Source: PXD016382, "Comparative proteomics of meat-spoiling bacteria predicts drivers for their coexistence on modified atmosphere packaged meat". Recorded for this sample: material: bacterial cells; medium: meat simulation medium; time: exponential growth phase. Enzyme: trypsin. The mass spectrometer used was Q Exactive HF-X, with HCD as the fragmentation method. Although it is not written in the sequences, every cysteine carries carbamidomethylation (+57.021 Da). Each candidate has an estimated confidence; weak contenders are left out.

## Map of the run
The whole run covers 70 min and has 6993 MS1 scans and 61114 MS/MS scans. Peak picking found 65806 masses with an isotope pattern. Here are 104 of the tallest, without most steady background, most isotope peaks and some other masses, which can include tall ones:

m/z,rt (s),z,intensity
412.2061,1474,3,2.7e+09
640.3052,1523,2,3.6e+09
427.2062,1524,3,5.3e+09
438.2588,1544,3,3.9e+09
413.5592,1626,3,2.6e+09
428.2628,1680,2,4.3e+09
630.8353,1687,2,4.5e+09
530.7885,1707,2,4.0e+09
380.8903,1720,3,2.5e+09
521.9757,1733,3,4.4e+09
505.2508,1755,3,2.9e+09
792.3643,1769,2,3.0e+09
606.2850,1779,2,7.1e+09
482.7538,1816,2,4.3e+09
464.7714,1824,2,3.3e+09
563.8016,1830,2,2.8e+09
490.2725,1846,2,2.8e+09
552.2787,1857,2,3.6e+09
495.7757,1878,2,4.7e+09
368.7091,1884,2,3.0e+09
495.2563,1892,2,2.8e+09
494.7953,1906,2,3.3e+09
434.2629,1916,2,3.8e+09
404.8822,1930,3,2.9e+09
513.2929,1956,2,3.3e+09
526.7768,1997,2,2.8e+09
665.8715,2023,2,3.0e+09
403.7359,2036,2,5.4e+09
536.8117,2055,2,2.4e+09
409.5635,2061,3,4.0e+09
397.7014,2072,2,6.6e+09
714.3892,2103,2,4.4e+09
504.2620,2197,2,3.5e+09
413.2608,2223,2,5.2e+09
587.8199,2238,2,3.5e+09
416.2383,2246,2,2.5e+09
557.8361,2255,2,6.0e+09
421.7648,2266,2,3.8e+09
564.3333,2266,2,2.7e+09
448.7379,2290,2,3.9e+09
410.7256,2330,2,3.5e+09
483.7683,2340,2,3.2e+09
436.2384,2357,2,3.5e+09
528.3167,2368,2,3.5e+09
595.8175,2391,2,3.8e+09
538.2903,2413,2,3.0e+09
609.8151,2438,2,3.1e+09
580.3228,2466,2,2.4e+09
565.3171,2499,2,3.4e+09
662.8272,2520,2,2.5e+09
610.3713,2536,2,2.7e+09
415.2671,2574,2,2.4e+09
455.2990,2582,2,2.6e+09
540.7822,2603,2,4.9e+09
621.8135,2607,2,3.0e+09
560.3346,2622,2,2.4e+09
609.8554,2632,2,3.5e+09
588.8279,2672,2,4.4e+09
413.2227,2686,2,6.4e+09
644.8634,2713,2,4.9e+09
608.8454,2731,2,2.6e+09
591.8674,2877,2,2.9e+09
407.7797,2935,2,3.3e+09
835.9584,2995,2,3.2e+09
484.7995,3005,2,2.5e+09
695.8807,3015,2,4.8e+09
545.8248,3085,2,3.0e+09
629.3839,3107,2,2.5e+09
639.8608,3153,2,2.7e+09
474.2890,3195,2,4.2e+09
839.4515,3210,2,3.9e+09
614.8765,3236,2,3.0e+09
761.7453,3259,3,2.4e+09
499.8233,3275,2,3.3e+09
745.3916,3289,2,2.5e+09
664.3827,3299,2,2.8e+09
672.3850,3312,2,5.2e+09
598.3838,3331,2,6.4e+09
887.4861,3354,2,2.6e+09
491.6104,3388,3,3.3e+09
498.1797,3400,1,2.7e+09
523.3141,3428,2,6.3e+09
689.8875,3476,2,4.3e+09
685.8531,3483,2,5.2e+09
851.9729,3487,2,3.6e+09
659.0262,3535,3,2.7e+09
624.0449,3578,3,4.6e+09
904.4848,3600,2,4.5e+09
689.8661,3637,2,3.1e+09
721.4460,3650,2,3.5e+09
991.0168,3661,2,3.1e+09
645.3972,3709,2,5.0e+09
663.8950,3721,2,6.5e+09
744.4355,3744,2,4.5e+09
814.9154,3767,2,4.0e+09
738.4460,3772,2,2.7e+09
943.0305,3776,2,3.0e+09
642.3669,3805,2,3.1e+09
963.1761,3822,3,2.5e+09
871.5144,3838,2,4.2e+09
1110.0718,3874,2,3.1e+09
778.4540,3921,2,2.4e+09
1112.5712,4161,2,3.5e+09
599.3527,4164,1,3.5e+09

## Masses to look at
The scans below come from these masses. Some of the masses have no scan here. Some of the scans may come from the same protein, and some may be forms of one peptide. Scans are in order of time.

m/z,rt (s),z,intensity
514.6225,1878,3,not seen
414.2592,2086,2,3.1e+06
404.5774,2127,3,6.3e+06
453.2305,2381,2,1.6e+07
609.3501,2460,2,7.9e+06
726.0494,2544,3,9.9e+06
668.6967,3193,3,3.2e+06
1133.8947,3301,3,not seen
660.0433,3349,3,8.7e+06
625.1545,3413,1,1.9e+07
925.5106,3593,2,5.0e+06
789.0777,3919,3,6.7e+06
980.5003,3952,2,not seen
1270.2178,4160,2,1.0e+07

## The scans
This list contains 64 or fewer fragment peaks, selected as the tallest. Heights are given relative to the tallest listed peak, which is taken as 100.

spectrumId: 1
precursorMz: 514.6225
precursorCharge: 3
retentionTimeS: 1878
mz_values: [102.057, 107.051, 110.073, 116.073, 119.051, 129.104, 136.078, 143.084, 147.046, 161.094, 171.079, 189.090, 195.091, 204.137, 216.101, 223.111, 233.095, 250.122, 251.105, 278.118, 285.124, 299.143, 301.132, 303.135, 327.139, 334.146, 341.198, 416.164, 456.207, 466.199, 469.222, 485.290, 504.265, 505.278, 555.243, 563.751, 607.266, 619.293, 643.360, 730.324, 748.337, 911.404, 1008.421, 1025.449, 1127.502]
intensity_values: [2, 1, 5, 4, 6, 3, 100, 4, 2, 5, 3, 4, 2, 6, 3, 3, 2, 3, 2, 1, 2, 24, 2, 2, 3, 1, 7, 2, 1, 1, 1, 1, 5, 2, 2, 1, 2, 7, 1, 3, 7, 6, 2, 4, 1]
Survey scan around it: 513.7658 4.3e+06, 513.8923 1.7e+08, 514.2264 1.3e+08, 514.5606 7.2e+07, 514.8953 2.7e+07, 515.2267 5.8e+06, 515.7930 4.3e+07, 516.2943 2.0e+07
Labelled peaks: no assignments
Call: unassigned

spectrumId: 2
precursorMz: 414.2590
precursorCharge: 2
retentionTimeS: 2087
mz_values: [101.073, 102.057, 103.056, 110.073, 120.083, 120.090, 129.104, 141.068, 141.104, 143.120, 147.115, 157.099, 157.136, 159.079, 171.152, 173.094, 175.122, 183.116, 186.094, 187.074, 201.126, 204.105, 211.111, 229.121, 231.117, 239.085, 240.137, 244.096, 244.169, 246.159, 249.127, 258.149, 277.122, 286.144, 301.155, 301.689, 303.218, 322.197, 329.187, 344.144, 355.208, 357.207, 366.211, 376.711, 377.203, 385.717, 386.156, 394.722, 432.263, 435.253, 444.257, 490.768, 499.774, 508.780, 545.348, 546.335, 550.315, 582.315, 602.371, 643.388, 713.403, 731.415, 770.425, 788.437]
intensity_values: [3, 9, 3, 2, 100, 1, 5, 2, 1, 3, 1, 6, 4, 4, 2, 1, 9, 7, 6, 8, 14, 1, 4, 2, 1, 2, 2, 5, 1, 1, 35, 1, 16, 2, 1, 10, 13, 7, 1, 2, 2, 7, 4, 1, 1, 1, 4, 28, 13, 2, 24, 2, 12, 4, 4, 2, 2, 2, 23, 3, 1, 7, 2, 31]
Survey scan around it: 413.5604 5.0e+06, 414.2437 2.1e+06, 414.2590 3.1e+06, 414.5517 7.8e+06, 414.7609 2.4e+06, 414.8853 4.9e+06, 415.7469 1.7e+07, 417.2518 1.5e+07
Labelled peaks: no assignments
Call: none found

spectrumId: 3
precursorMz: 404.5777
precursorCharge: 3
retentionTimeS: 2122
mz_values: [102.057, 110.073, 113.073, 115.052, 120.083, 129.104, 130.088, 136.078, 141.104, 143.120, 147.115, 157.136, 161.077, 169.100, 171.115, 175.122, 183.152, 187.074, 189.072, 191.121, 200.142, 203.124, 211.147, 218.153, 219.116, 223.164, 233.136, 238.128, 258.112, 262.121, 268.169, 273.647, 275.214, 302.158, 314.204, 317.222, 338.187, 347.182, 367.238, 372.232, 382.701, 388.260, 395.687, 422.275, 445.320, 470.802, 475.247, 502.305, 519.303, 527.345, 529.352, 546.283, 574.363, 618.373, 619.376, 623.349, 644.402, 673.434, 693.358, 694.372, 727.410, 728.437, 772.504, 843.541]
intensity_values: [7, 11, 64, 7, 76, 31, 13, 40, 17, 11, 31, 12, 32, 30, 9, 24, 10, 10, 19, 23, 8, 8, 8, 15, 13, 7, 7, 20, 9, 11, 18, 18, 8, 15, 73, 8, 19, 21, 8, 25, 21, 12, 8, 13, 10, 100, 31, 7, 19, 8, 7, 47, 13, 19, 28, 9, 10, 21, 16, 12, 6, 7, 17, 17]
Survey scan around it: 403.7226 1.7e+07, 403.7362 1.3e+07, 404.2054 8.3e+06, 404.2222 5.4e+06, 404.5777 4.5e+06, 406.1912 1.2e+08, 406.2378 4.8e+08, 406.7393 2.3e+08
Labelled peaks:
147.12  y1
130.09  y1-NH3
143.12  a2
171.12  b2
728.44  y6
Call: IGEAILKDPQK (30%)

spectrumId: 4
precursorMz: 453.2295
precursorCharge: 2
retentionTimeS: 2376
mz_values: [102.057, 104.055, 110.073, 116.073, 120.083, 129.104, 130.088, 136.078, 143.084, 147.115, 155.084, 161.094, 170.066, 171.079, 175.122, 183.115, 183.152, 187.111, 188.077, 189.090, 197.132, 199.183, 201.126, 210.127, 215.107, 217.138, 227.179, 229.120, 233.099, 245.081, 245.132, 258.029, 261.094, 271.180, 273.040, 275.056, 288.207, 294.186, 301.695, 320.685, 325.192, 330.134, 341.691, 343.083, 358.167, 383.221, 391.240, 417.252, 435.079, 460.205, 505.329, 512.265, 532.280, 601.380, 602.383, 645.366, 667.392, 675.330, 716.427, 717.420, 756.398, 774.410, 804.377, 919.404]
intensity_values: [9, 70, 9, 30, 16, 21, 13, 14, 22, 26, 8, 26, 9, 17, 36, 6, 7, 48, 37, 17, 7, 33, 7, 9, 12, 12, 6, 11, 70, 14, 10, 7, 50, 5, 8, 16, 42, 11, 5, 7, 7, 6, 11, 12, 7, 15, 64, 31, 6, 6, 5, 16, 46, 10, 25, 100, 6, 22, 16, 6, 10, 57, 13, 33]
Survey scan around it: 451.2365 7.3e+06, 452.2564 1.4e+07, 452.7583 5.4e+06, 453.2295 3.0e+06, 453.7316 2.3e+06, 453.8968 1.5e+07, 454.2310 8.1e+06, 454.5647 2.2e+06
Labelled peaks:
645.37  y5
104.06  Imm-M
233.10  a2
774.41  y6
261.09  b2
532.28  y4
288.21  y2
175.12  y1
417.25  y3
756.40  y6-H2O
102.06  Imm-E
358.17  int EID
271.18  y2-NH3
Call: MEIDEIR (99%)
Looks chimeric with: LLDVDEYEAHR, 3+, precursor 453.90. Ions: b2 227.18, y3 383.22, y4 512.27, y5 675.33, y6 804.38, y7 919.40

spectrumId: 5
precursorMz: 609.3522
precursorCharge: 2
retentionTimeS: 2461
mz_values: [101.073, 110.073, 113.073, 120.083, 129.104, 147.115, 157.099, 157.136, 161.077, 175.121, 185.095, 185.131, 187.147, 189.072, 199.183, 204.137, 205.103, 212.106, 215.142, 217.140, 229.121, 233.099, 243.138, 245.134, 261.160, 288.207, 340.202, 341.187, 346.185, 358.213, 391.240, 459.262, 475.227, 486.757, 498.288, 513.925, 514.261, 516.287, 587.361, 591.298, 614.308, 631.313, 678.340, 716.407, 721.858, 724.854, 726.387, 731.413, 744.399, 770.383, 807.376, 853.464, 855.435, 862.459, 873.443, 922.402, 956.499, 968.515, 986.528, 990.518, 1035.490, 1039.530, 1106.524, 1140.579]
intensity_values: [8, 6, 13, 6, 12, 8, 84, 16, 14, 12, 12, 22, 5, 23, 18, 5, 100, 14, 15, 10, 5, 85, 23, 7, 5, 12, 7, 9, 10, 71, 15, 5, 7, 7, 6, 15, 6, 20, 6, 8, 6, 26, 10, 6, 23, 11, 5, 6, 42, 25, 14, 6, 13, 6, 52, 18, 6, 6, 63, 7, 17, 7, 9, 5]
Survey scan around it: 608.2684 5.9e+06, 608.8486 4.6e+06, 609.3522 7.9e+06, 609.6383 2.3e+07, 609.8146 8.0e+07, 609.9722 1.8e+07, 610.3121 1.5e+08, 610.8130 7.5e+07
Labelled peaks:
199.18  a2
129.10  y1-H2O
147.12  y1
101.07  Imm-Q
990.52  y9
486.76  y9-H2O²⁺
862.46  y8
731.41  y7
204.14  y2
Call: IIQMNATQLGK picked at isotope +1 (75%)

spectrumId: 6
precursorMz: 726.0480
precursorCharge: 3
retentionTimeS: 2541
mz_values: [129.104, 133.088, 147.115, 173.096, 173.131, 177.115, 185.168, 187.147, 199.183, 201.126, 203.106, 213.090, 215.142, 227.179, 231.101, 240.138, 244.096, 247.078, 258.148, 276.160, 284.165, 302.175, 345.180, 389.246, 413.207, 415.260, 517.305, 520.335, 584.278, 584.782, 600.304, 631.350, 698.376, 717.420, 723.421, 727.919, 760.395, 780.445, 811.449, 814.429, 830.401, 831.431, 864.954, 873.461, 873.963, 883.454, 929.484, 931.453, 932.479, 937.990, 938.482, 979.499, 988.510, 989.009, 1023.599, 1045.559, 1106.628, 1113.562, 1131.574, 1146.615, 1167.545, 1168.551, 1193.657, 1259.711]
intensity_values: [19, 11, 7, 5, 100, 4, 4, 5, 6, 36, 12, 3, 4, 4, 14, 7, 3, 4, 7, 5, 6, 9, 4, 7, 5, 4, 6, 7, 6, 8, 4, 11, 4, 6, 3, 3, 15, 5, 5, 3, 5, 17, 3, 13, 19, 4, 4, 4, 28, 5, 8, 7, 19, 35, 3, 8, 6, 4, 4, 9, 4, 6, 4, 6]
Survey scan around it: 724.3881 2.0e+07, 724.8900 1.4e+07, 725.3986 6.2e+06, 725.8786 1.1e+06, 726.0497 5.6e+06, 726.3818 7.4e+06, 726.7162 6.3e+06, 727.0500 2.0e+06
Labelled peaks: no assignments
Call: no reliable match

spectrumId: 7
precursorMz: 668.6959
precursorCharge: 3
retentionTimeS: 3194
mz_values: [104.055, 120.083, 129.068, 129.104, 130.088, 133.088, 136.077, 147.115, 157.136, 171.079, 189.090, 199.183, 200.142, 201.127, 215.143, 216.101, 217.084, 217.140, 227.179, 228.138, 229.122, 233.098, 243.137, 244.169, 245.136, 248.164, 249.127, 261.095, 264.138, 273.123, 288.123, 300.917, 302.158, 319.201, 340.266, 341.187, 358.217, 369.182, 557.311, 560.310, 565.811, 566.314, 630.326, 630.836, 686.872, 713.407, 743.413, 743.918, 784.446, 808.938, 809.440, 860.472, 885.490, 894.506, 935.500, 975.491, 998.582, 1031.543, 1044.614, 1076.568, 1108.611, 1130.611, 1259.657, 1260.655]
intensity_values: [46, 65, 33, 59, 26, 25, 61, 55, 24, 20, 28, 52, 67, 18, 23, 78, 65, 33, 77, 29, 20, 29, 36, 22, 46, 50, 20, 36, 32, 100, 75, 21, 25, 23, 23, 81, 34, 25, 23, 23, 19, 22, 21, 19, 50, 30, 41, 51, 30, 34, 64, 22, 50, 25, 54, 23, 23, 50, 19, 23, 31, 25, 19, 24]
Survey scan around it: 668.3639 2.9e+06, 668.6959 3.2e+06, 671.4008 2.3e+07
Labelled peaks:
273.12  b3
216.10  b2
809.44  y14²⁺ iso1
136.08  Imm-Y
129.10  y1-H2O
147.12  y1
885.49  y16-NH3²⁺
686.87  y12²⁺
248.16  y2
1031.54  y9
104.06  Imm-M
743.41  b7
808.94  y14²⁺
130.09  y1-NH3
369.18  b4-NH3
302.16  int GLM
1130.61  y10
1260.66  y11 iso1
319.20  y3
860.47  y7
566.31  y10²⁺ iso1
1259.66  y11
565.81  y10²⁺
Call: TNGLMLLEVGNHYQLATK picked at isotope +2 (85%); alternatively TN(+0.98)GLMLLEVGNHYQLATK picked at isotope +1 (15%)

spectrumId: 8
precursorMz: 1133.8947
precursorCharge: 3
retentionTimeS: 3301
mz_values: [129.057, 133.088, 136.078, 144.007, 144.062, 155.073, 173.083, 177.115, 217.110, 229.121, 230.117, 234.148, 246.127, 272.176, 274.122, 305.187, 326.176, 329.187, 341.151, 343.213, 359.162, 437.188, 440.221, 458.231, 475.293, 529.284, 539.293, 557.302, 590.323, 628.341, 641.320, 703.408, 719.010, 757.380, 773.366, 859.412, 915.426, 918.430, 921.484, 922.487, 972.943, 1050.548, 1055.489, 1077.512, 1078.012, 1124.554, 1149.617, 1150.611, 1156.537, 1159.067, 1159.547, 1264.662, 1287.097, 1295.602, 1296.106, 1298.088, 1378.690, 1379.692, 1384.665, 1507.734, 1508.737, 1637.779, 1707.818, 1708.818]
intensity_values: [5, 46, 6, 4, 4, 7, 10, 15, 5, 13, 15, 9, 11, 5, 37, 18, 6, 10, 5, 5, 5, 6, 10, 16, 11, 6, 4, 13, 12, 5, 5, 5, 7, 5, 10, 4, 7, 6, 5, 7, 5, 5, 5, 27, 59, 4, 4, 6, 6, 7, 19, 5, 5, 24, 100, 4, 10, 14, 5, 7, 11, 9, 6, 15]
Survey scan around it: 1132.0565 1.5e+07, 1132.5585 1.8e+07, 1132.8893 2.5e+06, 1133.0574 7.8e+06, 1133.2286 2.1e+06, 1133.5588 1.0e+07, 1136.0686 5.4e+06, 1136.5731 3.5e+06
Labelled peaks: no assignments
Call: no confident match

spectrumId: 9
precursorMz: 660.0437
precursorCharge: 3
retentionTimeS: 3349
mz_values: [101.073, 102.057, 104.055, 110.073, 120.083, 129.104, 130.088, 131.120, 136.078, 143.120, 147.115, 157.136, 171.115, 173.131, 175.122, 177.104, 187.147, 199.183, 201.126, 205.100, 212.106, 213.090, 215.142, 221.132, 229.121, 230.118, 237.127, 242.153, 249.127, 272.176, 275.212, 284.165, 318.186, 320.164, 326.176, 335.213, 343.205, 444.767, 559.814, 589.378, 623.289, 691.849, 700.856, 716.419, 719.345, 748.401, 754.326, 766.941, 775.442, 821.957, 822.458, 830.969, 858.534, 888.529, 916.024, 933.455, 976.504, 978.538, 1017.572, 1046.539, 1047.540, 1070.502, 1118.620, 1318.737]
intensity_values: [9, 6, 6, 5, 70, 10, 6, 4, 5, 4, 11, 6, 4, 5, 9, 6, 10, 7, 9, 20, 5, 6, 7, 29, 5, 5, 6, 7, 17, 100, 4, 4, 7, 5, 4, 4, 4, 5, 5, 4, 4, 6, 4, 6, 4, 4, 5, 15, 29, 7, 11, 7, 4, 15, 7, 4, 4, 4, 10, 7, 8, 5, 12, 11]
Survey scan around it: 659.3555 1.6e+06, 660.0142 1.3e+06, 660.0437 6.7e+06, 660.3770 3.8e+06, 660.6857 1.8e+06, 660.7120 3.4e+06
Labelled peaks:
120.08  Imm-F
775.44  y7
205.10  b2
766.94  y14²⁺
888.53  y8
1118.62  y10
147.12  y1
1318.74  y12
822.46  y15-NH3²⁺
129.10  y1-H2O
187.15  int TI-CO
1017.57  y9
101.07  Imm-Q
201.13  int IS
830.97  y15²⁺
215.14  int TI
242.15  int LQ
318.19  b3
916.02  y17²⁺
716.42  y13²⁺
102.06  Imm-E
177.10  a2
130.09  y1-NH3
559.81  y10²⁺
212.11  int QT-H2O
444.77  y8²⁺
173.13  int IS-CO
230.12  int QT
143.12  int GL-CO
275.21  y2
589.38  y5
171.12  int GL
343.21  int LQT
Call: FGLQTISLTELGENSLKK (99%)

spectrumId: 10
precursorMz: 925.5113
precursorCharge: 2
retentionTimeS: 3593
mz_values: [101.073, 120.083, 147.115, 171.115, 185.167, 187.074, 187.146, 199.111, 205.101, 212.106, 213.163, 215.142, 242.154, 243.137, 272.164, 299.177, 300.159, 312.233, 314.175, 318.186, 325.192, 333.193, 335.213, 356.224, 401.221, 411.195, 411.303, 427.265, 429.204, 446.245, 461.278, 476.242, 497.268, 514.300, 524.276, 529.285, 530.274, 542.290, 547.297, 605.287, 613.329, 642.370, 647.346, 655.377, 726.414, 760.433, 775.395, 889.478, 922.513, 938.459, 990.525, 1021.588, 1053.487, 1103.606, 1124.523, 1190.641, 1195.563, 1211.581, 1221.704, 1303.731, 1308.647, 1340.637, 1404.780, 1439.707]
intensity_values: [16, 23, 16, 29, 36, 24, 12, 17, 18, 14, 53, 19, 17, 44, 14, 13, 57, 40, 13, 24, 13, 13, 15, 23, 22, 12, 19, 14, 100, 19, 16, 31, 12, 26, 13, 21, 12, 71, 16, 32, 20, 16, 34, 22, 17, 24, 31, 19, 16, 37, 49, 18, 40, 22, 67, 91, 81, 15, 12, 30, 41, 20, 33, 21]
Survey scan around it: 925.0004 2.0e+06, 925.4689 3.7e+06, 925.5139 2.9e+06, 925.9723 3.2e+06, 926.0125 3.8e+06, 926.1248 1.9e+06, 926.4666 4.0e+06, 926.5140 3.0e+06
Against scan 9, this peptide measures about 128.10 Da lighter. Shared peaks include scan 9's b2, b3 and y1. Shifted by that mass: that scan's y5 to 461.28 (y4 here), y7 to 647.35 (y6 here), y8 to 760.43 (y7 here), y9 to 889.48 (y8 here), y10 to 990.53 (y9 here).
Labelled peaks:
1190.64  y11
990.53  y9
647.35  y6
1404.78  y13
1303.73  y12
760.43  y7
318.19  b3
120.08  Imm-F
1103.61  y10
529.29  b5-H2O
446.25  b4
889.48  y8
205.10  b2
642.37  b6-H2O
147.12  y1
461.28  y4
101.07  Imm-Q
547.30  b5
299.18  int GLQ
530.27  b5-NH3
Call: FGLQTISLTELGENSLK (99%)
Looks chimeric with: DAIELLAADYGIEAEEK, 2+, precursor 925.47. Ions: b2 187.07, b3 300.16, b4 429.20, y4 476.24, b5 542.29, y5 605.29, b6 655.38, b7 726.41, y7 775.40, y8 938.46, y9 1053.49, y10 1124.52, y11 1195.56, y12 1308.65

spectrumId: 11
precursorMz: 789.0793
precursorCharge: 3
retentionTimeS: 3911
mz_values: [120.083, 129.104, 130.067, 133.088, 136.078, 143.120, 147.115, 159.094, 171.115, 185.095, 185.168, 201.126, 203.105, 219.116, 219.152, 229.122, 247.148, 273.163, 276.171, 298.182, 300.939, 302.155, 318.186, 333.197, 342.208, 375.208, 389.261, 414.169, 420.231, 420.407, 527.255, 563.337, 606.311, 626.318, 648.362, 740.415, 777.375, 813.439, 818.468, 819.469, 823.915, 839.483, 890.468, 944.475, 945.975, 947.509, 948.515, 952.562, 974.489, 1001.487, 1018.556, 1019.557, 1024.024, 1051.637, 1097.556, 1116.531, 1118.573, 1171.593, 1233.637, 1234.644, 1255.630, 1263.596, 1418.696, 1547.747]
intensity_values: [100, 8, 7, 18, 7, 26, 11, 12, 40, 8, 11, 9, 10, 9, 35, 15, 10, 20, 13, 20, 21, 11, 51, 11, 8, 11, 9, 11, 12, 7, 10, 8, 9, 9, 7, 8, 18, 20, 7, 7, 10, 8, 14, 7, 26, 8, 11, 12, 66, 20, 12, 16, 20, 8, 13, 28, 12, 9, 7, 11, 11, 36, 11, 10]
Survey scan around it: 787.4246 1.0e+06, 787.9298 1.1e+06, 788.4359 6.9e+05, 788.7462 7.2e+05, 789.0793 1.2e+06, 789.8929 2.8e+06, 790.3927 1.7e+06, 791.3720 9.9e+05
Labelled peaks: no assignments
Call: none found

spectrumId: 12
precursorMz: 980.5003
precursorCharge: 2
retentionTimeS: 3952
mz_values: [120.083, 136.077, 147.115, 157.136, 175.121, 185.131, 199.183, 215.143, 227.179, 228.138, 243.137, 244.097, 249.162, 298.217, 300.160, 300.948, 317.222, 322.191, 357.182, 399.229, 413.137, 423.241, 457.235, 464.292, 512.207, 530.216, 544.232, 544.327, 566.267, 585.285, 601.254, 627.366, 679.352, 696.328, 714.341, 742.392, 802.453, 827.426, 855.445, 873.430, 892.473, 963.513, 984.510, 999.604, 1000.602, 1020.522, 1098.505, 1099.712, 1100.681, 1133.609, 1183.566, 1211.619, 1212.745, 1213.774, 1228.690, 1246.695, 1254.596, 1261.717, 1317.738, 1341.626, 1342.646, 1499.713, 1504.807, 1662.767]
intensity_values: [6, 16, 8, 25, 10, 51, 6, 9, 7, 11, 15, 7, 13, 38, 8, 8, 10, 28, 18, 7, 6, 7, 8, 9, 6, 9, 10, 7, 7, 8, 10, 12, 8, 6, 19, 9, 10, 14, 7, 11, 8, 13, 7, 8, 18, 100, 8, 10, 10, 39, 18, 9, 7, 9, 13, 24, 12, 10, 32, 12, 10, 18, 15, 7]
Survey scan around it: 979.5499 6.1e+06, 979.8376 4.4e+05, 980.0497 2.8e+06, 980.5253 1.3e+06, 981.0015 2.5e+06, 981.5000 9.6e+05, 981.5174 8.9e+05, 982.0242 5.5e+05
Labelled peaks:
185.13  b2
298.22  b3
157.14  a2
1183.57  y9
1499.71  y13
136.08  Imm-Y
627.37  y5
1341.63  y11
1254.60  y10
873.43  y7
317.22  y3
742.39  y6
464.29  y4
147.12  y1
1662.77  y14
120.08  Imm-F
Call: AILYGTSAYFMDYFGLK (99%)

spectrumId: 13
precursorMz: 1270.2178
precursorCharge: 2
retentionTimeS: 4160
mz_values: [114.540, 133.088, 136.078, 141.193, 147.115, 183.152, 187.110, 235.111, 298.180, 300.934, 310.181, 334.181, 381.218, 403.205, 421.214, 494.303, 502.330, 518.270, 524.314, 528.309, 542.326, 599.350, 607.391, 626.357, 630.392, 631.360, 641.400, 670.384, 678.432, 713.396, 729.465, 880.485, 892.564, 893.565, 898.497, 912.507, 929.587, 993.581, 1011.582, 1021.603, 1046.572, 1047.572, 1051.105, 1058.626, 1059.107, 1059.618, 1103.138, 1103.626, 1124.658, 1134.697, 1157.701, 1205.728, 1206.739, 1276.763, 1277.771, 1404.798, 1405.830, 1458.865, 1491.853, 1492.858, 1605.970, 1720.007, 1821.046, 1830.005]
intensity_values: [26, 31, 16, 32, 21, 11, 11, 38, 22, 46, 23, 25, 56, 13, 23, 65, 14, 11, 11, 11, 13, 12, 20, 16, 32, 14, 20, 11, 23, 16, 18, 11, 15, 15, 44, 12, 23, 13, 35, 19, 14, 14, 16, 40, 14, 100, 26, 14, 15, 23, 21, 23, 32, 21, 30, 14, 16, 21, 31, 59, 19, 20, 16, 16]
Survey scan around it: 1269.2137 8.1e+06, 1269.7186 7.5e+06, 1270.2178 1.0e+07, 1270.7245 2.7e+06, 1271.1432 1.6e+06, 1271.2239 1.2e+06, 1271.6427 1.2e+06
Labelled peaks:
494.30  y4
1492.86  y14 iso1
381.22  y3
235.11  b2
1206.74  y11 iso1
1491.85  y14
1277.77  y12 iso1
334.18  b3
1134.70  y10
1205.73  y11
310.18  y2
678.43  y6
421.21  b4
298.18  int SPL
1276.76  y12
147.12  y1
607.39  y5
1021.60  y9
626.36  int PLSTNL
136.08  Imm-Y
893.57  y8 iso1
892.56  y8
1047.57  b10 iso1
631.36  b6
1059.11  y20²⁺
1046.57  b10
403.21  b4-H2O
518.27  b5
Call: YAVSPLSTNLSQAALETLAIIAYK picked at isotope +2 (75%); alternatively YAVSPLSTNLSQ(+0.98)AALETLAIIAYK picked at isotope +1 (25%)

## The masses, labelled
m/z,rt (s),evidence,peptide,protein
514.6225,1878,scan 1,not assigned,-
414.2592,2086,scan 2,not assigned,-
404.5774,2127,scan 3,IGEAILKDPQK (only a guess),"RpiR family transcriptional regulator (A0A7Z8D0W2), if the peptide is right"
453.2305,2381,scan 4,MEIDEIR,scpB
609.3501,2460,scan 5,IIQMNATQLGK picked at isotope +1 (uncertain),"RpiR family transcriptional regulator (A0A7Z8D0W2), if the peptide is right"
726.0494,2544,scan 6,not assigned,-
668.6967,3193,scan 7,TNGLMLLEVGNHYQLATK picked at isotope +2,scpB
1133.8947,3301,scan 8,not assigned,-
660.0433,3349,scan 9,FGLQTISLTELGENSLKK,RpiR family transcriptional regulator (A0A7Z8D0W2)
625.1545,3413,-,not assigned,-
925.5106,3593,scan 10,FGLQTISLTELGENSLK,RpiR family transcriptional regulator (A0A7Z8D0W2)
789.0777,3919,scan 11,not assigned,-
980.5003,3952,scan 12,AILYGTSAYFMDYFGLK,scpB
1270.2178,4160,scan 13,YAVSPLSTNLSQAALETLAIIAYK picked at isotope +2 (uncertain),scpB

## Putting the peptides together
- Scans 4, 7, 12 and 13: 4 peptides of Segregation and condensation protein B (scpB, A0A7Z8G3L8). These scans cover residues 51-68, 78-101, 107-113 and 142-158 of its 195 residues.
- Scans 9 and 10: 2 peptides of RpiR family transcriptional regulator (CKN69_05710, A0A7Z8D0W2). These scans cover residues 203-220 of its 281 residues. Scans 3 and 5 may belong here too.